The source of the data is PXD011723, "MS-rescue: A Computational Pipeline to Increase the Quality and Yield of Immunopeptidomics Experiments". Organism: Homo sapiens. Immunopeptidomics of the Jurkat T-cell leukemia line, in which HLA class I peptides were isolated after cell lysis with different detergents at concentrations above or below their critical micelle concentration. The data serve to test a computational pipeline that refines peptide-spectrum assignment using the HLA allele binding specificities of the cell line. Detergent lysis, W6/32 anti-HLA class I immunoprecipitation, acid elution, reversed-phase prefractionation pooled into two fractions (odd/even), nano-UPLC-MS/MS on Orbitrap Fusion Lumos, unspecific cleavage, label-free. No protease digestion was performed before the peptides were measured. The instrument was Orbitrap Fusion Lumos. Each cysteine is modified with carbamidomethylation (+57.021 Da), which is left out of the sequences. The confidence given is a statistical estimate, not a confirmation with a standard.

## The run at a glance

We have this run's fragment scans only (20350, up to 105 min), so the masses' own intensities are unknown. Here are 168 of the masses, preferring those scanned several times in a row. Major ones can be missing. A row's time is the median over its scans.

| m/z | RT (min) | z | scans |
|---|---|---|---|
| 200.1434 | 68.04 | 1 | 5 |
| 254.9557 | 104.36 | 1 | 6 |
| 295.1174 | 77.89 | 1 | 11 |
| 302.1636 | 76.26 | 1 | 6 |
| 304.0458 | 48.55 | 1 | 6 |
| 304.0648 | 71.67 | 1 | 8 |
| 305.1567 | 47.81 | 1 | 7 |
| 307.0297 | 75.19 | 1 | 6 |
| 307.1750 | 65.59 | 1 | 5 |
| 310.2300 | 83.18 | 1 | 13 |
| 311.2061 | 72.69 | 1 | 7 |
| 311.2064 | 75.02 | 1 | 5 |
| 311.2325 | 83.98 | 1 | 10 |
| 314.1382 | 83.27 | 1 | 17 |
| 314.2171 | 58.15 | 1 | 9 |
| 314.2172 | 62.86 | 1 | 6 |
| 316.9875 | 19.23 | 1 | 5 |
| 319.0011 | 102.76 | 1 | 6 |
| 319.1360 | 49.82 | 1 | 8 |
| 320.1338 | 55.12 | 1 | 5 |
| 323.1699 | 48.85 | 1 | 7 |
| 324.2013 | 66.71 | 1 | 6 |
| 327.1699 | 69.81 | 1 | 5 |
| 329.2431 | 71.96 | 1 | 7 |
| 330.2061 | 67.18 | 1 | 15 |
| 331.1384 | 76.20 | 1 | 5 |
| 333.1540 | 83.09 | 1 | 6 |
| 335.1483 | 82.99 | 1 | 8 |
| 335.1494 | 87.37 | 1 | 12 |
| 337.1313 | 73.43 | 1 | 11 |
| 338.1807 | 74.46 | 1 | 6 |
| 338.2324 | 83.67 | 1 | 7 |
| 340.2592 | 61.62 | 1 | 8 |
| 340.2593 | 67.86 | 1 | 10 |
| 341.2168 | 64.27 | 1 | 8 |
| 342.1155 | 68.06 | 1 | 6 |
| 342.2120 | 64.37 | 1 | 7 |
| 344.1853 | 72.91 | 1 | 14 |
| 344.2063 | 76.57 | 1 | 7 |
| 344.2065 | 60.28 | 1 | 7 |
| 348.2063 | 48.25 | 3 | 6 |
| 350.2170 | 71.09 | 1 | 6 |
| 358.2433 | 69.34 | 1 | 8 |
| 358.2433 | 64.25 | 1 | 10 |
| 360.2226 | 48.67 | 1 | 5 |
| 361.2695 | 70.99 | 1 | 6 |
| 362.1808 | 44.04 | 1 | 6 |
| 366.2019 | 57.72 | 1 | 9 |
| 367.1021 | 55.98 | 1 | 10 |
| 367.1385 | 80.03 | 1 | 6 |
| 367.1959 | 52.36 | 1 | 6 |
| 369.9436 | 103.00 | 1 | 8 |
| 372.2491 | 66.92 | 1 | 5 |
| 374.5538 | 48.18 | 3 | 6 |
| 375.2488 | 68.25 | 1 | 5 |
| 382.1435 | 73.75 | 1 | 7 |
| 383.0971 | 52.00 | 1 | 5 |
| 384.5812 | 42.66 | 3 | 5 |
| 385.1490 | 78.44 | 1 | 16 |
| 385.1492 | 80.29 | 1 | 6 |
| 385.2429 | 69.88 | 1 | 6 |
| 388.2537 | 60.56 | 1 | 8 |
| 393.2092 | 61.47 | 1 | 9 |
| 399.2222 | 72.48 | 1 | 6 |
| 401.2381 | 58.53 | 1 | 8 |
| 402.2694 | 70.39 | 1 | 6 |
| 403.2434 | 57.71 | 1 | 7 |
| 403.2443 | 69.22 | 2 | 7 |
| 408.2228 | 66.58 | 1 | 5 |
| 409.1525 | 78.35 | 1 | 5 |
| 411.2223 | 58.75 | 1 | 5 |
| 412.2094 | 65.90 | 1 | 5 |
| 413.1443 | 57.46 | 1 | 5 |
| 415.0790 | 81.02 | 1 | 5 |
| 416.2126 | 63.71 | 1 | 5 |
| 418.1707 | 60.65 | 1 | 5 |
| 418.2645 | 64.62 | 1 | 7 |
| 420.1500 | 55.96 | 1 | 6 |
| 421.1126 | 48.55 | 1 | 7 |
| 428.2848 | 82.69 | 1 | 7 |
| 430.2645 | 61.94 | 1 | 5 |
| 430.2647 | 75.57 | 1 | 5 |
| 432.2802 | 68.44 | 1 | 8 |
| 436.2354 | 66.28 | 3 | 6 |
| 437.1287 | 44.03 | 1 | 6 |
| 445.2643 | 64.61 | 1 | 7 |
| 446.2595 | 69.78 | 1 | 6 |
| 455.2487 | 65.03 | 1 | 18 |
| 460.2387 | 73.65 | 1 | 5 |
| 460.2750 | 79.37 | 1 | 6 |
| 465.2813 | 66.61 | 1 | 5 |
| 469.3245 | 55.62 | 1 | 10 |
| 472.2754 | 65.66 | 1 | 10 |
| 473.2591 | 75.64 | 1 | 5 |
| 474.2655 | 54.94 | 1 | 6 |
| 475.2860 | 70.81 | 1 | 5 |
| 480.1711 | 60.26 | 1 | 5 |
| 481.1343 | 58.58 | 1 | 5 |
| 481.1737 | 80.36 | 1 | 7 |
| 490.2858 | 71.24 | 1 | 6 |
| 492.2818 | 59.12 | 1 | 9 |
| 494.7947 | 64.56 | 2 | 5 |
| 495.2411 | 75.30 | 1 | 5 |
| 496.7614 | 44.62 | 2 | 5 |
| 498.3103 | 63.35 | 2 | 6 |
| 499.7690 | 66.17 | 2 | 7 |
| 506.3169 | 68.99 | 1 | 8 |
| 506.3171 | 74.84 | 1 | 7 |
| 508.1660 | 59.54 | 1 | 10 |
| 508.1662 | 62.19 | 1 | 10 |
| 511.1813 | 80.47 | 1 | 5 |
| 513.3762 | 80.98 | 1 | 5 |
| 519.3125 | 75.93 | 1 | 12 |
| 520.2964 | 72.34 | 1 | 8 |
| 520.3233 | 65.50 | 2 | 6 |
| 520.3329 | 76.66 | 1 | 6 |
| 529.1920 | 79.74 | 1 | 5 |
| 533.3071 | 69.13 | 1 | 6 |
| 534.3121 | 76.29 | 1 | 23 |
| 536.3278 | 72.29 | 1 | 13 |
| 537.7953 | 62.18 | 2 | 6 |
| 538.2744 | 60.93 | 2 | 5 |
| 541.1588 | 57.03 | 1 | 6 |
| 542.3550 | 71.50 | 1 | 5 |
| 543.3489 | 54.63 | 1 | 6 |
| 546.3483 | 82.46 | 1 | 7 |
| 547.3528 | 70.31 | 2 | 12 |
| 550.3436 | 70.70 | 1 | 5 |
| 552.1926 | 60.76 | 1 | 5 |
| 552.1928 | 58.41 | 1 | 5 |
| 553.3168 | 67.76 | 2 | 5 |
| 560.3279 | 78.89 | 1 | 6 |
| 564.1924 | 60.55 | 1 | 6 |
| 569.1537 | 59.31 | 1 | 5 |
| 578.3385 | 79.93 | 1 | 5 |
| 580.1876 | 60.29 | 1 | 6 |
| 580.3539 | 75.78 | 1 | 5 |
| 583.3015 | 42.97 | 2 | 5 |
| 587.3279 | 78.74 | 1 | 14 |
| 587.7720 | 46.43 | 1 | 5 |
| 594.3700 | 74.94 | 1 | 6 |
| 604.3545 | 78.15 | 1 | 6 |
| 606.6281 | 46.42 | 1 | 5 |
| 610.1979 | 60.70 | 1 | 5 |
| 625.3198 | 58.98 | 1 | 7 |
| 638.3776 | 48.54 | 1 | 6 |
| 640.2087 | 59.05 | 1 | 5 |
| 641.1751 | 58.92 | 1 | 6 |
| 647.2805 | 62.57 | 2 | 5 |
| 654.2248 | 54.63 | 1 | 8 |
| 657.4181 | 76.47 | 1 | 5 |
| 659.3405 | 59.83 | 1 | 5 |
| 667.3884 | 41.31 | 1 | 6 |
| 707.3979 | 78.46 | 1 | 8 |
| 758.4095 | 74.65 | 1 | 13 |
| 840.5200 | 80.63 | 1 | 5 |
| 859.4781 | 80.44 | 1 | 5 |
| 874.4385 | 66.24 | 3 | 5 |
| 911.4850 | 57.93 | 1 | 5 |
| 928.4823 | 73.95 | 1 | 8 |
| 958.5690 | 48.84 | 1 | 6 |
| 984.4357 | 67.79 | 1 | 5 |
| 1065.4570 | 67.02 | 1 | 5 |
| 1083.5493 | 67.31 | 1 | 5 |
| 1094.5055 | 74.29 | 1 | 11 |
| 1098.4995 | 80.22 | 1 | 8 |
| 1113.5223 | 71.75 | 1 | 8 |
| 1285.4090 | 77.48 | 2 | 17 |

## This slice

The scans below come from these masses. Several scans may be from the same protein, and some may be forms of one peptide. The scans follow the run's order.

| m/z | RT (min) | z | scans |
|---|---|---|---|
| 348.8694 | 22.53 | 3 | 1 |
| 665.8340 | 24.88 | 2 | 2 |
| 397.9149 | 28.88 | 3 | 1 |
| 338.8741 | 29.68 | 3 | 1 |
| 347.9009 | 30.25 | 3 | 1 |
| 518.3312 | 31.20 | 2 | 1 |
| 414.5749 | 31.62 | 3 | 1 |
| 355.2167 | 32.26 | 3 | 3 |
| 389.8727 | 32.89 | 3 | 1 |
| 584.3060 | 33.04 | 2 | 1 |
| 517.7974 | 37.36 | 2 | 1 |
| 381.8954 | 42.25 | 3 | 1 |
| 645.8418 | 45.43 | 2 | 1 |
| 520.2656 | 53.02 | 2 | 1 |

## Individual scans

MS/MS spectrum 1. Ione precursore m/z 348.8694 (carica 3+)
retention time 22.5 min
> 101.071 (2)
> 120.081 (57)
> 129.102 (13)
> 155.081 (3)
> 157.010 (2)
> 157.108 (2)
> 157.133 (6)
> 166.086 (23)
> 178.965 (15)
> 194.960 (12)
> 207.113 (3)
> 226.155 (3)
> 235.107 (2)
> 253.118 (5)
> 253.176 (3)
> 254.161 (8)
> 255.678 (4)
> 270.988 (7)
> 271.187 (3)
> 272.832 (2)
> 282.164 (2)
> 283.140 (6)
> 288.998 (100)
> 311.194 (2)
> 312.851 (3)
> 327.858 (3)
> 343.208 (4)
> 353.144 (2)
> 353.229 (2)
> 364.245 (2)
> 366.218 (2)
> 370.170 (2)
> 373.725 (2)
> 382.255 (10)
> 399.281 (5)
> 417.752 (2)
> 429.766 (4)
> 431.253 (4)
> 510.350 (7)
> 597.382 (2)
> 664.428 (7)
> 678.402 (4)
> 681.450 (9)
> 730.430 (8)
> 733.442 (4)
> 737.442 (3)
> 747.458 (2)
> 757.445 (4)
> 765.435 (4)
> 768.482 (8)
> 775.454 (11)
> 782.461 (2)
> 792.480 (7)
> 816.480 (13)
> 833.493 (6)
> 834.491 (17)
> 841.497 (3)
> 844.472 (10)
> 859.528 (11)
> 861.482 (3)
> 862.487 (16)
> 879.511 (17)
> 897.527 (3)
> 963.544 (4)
Assignment: RPKKPGQSF, probability 99%
Fragment matches: imm(Q) 101.071, imm(F) 120.081, y1 166.086, y2-H2O 235.107, y2 253.118, b2 254.161, b4²⁺ 255.678, internal PGQ 283.140, b3-H2O 364.245, internal PGQS 370.170, b3 382.255, b8-H2O²⁺ 431.253, b4 510.350, b6 664.428, b7-NH3 775.454, b7 792.480, b8-NH3 862.487, b8 879.511

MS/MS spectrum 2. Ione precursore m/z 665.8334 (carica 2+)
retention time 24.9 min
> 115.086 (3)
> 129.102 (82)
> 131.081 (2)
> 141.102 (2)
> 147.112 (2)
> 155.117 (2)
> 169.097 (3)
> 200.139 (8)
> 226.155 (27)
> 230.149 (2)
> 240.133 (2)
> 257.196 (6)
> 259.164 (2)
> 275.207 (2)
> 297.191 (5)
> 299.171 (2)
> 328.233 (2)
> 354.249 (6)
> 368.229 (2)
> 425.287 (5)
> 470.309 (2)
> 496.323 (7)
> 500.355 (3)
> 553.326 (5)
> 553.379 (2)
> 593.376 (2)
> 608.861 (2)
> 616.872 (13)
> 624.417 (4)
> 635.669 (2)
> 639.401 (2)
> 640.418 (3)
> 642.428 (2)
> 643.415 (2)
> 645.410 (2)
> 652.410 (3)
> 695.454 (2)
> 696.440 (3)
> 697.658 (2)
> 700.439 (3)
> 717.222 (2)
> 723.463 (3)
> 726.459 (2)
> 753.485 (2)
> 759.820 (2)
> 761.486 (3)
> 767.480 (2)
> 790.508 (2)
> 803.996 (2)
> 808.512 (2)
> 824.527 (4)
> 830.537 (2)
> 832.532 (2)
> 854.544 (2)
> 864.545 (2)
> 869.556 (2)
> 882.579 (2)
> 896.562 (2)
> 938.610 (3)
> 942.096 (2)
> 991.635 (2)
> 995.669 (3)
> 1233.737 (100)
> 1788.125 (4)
Assignment: unassigned

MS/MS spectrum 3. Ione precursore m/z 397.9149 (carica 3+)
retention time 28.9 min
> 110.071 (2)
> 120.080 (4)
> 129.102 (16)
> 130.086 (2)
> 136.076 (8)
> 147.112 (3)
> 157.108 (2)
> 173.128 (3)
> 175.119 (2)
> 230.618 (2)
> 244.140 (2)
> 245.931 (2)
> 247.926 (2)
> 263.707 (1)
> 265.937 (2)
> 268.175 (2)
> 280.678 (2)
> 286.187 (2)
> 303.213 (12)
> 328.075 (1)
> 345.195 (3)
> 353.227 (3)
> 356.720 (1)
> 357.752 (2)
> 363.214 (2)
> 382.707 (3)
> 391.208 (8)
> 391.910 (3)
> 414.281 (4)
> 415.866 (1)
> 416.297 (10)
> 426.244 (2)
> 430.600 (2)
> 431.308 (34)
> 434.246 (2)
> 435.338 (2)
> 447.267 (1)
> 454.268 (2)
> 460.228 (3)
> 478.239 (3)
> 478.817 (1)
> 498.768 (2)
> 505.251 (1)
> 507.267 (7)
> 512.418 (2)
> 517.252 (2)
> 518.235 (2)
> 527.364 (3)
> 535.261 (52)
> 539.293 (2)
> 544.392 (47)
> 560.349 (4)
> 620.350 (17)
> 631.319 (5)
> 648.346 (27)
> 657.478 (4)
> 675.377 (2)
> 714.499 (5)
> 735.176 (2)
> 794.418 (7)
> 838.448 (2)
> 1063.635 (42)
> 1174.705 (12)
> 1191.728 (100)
Assignment: RSFSGLIKRK, probability 99%
Fragment matches: imm(F) 120.080, y1-H2O 129.102, y1-NH3 130.086, y1 147.112, b4-H2O²⁺ 230.618, b2 244.140, y2-NH3 286.187, y2 303.213, y6²⁺ 357.752, a3 363.214, b3 391.208, prec-H2O³⁺ 391.910, y3-NH3 414.281, y3 431.308, b4-H2O 460.228, b4 478.239, a5 507.267, b5-H2O 517.252, b5-NH3 518.235, y4-NH3 527.364, b5 535.261, y4 544.392, a6 620.350, b6-NH3 631.319, b6 648.346, y5 657.478, y6 714.499, prec 1191.728

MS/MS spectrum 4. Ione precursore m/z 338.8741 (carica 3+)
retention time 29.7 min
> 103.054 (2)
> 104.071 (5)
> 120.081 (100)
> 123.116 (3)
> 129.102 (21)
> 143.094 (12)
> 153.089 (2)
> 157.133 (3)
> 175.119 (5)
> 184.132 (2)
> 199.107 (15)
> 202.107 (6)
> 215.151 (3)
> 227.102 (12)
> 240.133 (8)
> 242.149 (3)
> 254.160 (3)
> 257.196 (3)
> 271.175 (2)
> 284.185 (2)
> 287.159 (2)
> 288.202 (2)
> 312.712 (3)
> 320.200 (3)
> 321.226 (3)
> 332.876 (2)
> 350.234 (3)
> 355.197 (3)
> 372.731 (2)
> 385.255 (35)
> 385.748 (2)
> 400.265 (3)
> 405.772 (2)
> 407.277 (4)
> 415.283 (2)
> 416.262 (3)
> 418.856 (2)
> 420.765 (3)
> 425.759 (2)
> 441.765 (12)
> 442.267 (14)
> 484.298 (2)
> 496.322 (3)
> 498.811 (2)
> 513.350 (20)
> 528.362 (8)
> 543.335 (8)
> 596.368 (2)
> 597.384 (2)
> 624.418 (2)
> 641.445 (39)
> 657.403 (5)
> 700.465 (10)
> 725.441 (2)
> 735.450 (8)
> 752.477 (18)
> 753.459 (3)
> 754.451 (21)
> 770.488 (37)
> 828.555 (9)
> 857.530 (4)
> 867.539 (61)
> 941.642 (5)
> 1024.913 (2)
Assignment: FPEKKPRL, probability 99%
Fragment matches: imm(F) 120.081, internal PE-CO 199.107, internal PE 227.102, internal PR 254.160, internal KK 257.196, y2-NH3 271.175, y2 288.202, y5-NH3²⁺ 312.712, y5²⁺ 321.226, internal PEK 355.197, y3 385.255, y6²⁺ 385.748, y7-NH3²⁺ 425.759, y4-NH3 496.322, y4 513.350, y5-NH3 624.418, y5 641.445, y6-H2O 752.477, y6-NH3 753.459, y6 770.488, y7 867.539

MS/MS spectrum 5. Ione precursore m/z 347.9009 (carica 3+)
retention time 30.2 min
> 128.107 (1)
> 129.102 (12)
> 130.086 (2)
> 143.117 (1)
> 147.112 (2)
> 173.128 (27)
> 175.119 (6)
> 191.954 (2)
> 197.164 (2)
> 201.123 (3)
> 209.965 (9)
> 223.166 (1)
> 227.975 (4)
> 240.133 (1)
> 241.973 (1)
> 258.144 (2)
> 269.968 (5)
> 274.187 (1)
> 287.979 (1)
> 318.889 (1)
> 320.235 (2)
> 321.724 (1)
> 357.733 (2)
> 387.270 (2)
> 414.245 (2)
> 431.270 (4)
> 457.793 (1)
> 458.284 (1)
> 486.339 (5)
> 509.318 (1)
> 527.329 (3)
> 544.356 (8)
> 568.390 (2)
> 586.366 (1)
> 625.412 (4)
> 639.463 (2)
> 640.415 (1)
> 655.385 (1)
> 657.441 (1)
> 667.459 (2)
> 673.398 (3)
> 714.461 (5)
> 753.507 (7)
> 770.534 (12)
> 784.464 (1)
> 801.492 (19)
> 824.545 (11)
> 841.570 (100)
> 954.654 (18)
Assignment: SLAKRVLVR, probability 99%
Fragment matches: a2 173.128, y1 175.119, b2 201.123, y2 274.187, y8³⁺ 318.889, y5²⁺ 321.724, y3 387.270, y4 486.339, y5-NH3 625.412, y6-NH3 753.507, y6 770.534, y7-NH3 824.545, y7 841.570, y8 954.654

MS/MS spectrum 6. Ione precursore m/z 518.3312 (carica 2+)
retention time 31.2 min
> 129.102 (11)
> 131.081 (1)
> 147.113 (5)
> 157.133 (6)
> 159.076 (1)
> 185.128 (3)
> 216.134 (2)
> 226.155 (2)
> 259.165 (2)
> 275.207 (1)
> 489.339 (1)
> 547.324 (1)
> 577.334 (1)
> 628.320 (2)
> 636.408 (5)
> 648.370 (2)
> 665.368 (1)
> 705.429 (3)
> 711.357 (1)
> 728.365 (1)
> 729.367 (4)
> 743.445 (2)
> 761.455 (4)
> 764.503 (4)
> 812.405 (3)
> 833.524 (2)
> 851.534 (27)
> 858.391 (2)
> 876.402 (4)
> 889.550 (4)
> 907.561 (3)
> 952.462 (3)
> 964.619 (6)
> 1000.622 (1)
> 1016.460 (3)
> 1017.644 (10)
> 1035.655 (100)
Assignment: ALSKFTLKK, probability 99%
Fragment matches: y1-H2O 129.102, y1 147.113, a2 157.133, b2 185.128, y2 275.207, y4 489.339, b5 547.324, y5 636.408, b6 648.370, b7-H2O 743.445, b7 761.455, y6 764.503, y7-H2O 833.524, y7 851.534, b8 889.550, y8 964.619, prec 1035.655

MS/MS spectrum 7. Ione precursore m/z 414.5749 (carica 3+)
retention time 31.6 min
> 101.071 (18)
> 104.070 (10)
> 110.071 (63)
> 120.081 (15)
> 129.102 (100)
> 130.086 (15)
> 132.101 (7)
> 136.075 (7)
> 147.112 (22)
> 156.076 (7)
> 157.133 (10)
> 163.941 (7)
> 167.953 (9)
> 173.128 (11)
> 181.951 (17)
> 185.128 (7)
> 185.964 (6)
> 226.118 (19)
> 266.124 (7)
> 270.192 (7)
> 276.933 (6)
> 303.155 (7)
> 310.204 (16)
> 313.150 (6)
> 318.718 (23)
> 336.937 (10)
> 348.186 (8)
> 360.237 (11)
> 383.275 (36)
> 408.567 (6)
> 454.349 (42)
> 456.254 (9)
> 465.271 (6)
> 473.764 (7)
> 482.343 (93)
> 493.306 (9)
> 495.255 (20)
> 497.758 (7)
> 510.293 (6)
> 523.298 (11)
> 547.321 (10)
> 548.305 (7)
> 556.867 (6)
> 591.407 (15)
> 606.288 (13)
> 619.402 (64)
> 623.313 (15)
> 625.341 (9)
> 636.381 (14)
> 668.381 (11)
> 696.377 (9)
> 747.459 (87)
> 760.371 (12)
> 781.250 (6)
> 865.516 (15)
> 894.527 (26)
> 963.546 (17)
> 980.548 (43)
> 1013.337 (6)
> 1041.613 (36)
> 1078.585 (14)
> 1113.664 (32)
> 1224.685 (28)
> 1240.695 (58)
Assignment: RLLVHQFSNK, probability 99%
Fragment matches: imm(Q) 101.071, imm(H) 110.071, imm(F) 120.081, y1-H2O 129.102, y1-NH3 130.086, y1 147.112, internal HQ 266.124, b2 270.192, y5-H2O²⁺ 303.155, b5²⁺ 310.204, y3 348.186, b3 383.275, prec-H2O³⁺ 408.567, a4 454.349, b4 482.343, y4 495.255, b9²⁺ 548.305, a5 591.407, y5-NH3 606.288, b5 619.402, y5 623.313, b6 747.459, y6 760.371, b7 894.527, b8-H2O 963.546, b9-NH3 1078.585

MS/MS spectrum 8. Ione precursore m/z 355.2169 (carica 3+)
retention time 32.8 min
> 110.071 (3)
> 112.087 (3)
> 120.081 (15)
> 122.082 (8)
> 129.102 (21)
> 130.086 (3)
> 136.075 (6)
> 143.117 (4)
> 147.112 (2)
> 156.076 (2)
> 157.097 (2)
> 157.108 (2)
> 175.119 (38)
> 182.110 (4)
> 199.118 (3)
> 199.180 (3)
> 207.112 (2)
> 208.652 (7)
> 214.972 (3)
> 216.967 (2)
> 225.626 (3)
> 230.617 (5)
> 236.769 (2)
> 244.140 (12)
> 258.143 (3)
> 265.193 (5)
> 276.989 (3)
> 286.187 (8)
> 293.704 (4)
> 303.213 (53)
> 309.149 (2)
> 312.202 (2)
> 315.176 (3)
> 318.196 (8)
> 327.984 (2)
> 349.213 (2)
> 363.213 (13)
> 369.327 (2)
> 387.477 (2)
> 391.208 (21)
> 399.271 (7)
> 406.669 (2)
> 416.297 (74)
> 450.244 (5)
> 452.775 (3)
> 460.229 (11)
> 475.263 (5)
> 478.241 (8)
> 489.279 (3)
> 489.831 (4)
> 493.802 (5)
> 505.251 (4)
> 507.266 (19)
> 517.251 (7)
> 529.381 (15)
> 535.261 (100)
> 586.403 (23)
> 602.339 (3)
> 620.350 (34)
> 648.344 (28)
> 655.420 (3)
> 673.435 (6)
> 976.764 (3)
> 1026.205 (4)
Compared with scan 3, the neutral mass is about 128.09 Da lighter. The peaks in common include scan 3's b2, b3, b4, b5 and b6. Shifted by that mass: scan 3's y2 to 175.119 (y1 here), y3 to 303.213 (y2 here), y4 to 416.297 (y3 here), y5 to 529.381 (y4 here), y6 to 586.403 (y5 here).
Assignment: RSFSGLIKR, probability 99%
Fragment matches: imm(R-NH3) 112.087, imm(F) 120.081, y1-H2O 157.108, y1 175.119, y3²⁺ 208.652, b4-H2O²⁺ 230.617, b2 244.140, internal SGL 258.143, y4²⁺ 265.193, y2-NH3 286.187, y5²⁺ 293.704, y2 303.213, prec-H2O³⁺ 349.213, a3 363.213, b3 391.208, y3-NH3 399.271, y3 416.297, a4 450.244, b4-H2O 460.229, b4 478.241, a5 507.266, b5-H2O 517.251, y4 529.381, b5 535.261, y5 586.403, a6 620.350, b6 648.344, y6-H2O 655.420, y6 673.435

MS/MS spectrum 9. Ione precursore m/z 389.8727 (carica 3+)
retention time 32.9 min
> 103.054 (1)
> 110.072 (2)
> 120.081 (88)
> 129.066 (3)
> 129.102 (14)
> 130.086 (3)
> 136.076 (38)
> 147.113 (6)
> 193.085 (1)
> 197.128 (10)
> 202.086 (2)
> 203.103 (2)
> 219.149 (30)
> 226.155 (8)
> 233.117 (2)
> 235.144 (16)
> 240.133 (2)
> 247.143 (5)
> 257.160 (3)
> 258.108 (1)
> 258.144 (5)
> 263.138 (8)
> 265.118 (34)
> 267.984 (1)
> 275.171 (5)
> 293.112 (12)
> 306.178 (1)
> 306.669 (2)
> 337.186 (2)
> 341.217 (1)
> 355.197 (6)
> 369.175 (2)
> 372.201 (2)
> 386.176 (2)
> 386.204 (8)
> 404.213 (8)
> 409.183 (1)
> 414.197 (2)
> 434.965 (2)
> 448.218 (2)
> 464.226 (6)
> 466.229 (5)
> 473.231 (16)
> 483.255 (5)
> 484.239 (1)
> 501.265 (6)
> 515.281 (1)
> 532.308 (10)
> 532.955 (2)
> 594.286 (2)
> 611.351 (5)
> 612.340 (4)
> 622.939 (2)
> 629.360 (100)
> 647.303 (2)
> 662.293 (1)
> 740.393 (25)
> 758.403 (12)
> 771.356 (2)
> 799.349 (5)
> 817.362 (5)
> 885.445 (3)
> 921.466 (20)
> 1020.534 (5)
Assignment: FVYEPKEQK, probability 99%
Fragment matches: imm(F) 120.081, y1-H2O 129.102, y1-NH3 130.086, imm(Y) 136.076, y1 147.113, a2 219.149, internal PK 226.155, internal VY-CO 235.144, b2 247.143, y2-H2O 257.160, internal EQ 258.108, y2-NH3 258.144, internal VY 263.138, internal YE-CO 265.118, y2 275.171, internal YE 293.112, y5-H2O²⁺ 306.178, y5-NH3²⁺ 306.669, internal EPK-H2O 337.186, internal EPK 355.197, y3-H2O 386.204, y3 404.213, internal PKEQ 483.255, internal EPKE 484.239, y4-NH3 515.281, y4 532.308, y5-H2O 611.351, y5 629.360, y6-H2O 740.393, y6 758.403, y7 921.466, y8 1020.534

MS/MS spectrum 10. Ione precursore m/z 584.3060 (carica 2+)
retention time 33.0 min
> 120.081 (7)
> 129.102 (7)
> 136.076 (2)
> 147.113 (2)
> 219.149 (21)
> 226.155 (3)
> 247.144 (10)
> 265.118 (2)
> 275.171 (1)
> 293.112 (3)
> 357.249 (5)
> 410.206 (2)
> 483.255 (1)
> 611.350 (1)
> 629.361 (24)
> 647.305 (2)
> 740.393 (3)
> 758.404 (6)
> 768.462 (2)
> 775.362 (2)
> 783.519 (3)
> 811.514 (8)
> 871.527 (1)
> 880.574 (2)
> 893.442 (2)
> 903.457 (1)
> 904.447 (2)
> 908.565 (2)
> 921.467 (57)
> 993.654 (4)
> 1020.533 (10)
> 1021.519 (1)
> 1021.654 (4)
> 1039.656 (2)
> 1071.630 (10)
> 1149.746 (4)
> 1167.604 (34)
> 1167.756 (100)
The same neutral mass as scan 9, at another charge and at about the same time. The peaks in common include scan 9's b2, y1, y2, y5, y6, y7 and y8.
Assignment: FVYEPKEQK, probability 99%
Fragment matches: imm(F) 120.081, y1-H2O 129.102, imm(Y) 136.076, y1 147.113, a2 219.149, internal PK 226.155, b2 247.144, internal YE-CO 265.118, y2 275.171, internal YE 293.112, b3 410.206, internal PKEQ 483.255, y5-H2O 611.350, y5 629.361, y6-H2O 740.393, y6 758.404, b7 893.442, y7-H2O 903.457, y7-NH3 904.447, y7 921.467, y8 1020.533, prec 1167.604

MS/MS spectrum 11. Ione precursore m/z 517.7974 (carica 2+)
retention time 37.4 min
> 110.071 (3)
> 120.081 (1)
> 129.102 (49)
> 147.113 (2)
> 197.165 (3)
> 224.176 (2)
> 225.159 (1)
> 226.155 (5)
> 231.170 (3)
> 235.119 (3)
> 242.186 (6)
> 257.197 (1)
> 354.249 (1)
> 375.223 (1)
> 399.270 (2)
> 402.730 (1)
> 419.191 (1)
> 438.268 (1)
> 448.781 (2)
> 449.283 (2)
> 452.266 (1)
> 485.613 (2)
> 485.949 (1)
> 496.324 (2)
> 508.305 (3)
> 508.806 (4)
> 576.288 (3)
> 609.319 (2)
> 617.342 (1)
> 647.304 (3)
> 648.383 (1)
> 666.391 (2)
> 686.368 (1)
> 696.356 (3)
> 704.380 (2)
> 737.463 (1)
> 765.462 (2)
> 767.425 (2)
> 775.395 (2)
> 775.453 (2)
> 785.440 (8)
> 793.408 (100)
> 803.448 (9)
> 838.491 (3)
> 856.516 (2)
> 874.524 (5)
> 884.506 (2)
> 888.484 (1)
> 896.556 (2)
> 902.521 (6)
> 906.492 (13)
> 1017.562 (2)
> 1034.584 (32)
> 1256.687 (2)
Assignment: KLPSSFVEK, probability 99%
Fragment matches: imm(F) 120.081, y1-H2O 129.102, y1 147.113, b2-H2O 224.176, b2-NH3 225.159, b2 242.186, y3 375.223, internal PSSF 419.191, y5 609.319, internal PSSFVE 647.304, y6 696.356, y7-H2O 775.395, y7 793.408, b8 888.484, y8 906.492, prec 1034.584

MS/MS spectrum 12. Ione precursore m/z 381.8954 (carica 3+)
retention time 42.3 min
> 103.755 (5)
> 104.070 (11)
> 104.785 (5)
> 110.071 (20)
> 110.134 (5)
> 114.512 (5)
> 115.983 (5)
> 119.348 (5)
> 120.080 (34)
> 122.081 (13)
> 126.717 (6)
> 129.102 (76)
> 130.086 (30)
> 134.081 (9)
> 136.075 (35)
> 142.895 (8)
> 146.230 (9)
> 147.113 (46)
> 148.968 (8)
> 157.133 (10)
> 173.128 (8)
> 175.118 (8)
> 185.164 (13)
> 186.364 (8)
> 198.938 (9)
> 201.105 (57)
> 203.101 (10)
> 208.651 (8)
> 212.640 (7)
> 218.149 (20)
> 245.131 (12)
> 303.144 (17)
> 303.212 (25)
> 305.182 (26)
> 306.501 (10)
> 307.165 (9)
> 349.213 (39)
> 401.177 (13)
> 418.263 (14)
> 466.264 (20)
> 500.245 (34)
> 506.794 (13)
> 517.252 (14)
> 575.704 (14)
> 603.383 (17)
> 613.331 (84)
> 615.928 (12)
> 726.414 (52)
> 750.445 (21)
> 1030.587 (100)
Assignment: IVREDLLSAK, probability 99%
Fragment matches: y1-H2O 129.102, y1-NH3 130.086, y1 147.113, a2 185.164, y2 218.149, y3 305.182, b5²⁺ 307.165, internal RED 401.177, y4 418.263, y8²⁺ 466.264, internal VRED 500.245, y9-H2O²⁺ 506.794, b5 613.331, b6 726.414, y9 1030.587

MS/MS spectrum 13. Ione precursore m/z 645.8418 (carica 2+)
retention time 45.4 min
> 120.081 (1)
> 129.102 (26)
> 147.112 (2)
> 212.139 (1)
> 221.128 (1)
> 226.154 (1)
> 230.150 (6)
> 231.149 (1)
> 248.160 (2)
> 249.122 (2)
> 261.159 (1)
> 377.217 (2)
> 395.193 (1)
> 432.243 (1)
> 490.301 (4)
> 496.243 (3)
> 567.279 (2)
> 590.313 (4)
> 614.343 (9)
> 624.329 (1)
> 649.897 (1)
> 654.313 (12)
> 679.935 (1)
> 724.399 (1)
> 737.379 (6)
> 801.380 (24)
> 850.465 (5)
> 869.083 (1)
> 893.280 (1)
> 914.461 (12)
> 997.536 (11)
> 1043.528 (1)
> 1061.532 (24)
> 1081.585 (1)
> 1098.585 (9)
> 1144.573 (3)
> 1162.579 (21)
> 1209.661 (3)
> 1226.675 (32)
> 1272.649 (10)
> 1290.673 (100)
Assignment: KTFLFSATM[+15.9949]TK, probability 99%
Fragment matches: imm(F) 120.081, y1-H2O 129.102, y1 147.112, b2-H2O 212.139, b2 230.150, y2 248.160, b3 377.217, y3 395.193, y4-CH4SO 432.243, b4 490.301, y4 496.243, y5 567.279, y6-CH4SO 590.313, y6 654.313, b6 724.399, y7-CH4SO 737.379, y7 801.380, y8-CH4SO 850.465, y8 914.461, y9-CH4SO 997.536, b9 1043.528, y9 1061.532, y10-CH4SO 1098.585, b10 1144.573, y10 1162.579, prec 1290.673

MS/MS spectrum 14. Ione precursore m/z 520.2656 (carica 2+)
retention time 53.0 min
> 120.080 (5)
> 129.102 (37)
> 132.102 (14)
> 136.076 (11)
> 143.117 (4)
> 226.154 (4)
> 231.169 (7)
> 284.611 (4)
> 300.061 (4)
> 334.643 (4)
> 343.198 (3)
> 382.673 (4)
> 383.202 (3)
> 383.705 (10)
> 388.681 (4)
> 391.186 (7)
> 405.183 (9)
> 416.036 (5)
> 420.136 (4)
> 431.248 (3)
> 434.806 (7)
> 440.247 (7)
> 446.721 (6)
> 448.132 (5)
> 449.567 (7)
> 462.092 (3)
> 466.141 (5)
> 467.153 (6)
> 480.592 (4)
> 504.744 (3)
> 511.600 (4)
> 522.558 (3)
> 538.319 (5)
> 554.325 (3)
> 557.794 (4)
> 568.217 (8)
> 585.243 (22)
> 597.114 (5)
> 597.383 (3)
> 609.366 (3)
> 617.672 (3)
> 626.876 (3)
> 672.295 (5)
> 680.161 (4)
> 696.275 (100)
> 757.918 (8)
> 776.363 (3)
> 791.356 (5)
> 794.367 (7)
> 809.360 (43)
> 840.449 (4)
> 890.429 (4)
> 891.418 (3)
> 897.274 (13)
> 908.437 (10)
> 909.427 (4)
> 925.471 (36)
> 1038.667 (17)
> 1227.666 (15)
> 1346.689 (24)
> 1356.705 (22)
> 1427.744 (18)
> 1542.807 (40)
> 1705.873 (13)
Assignment: unidentified

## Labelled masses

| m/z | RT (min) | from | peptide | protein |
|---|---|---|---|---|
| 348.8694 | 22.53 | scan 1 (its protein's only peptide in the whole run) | RPKKPGQSF | U2SURP (rests on one peptide) |
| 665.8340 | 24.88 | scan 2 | unknown | - |
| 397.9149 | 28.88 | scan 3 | RSFSGLIKRK | ARHGAP19 |
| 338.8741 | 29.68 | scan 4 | FPEKKPRL | ASXL1 |
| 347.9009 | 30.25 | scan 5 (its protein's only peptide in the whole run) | SLAKRVLVR | TROAP (rests on one peptide) |
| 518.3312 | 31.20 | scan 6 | ALSKFTLKK | ASPM |
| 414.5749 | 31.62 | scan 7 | RLLVHQFSNK | NIPBL |
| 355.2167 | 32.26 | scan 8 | RSFSGLIKR | ARHGAP19 |
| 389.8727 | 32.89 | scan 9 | FVYEPKEQK | IFI16 |
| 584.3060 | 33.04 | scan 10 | FVYEPKEQK | IFI16 |
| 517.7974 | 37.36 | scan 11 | KLPSSFVEK | SMG1 |
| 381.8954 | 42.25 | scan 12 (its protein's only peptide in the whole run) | IVREDLLSAK | SCAF11 (rests on one peptide) |
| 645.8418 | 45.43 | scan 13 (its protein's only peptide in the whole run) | KTFLFSATM[+15.9949]TK | DDX47 (rests on one peptide) |
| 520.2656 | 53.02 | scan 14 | unknown | - |

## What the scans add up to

- Scans 3 and 8: 2 peptides of Rho GTPase-activating protein 19 (ARHGAP19, Q14CB8). These scans cover residues 421-430 of its 494 residues.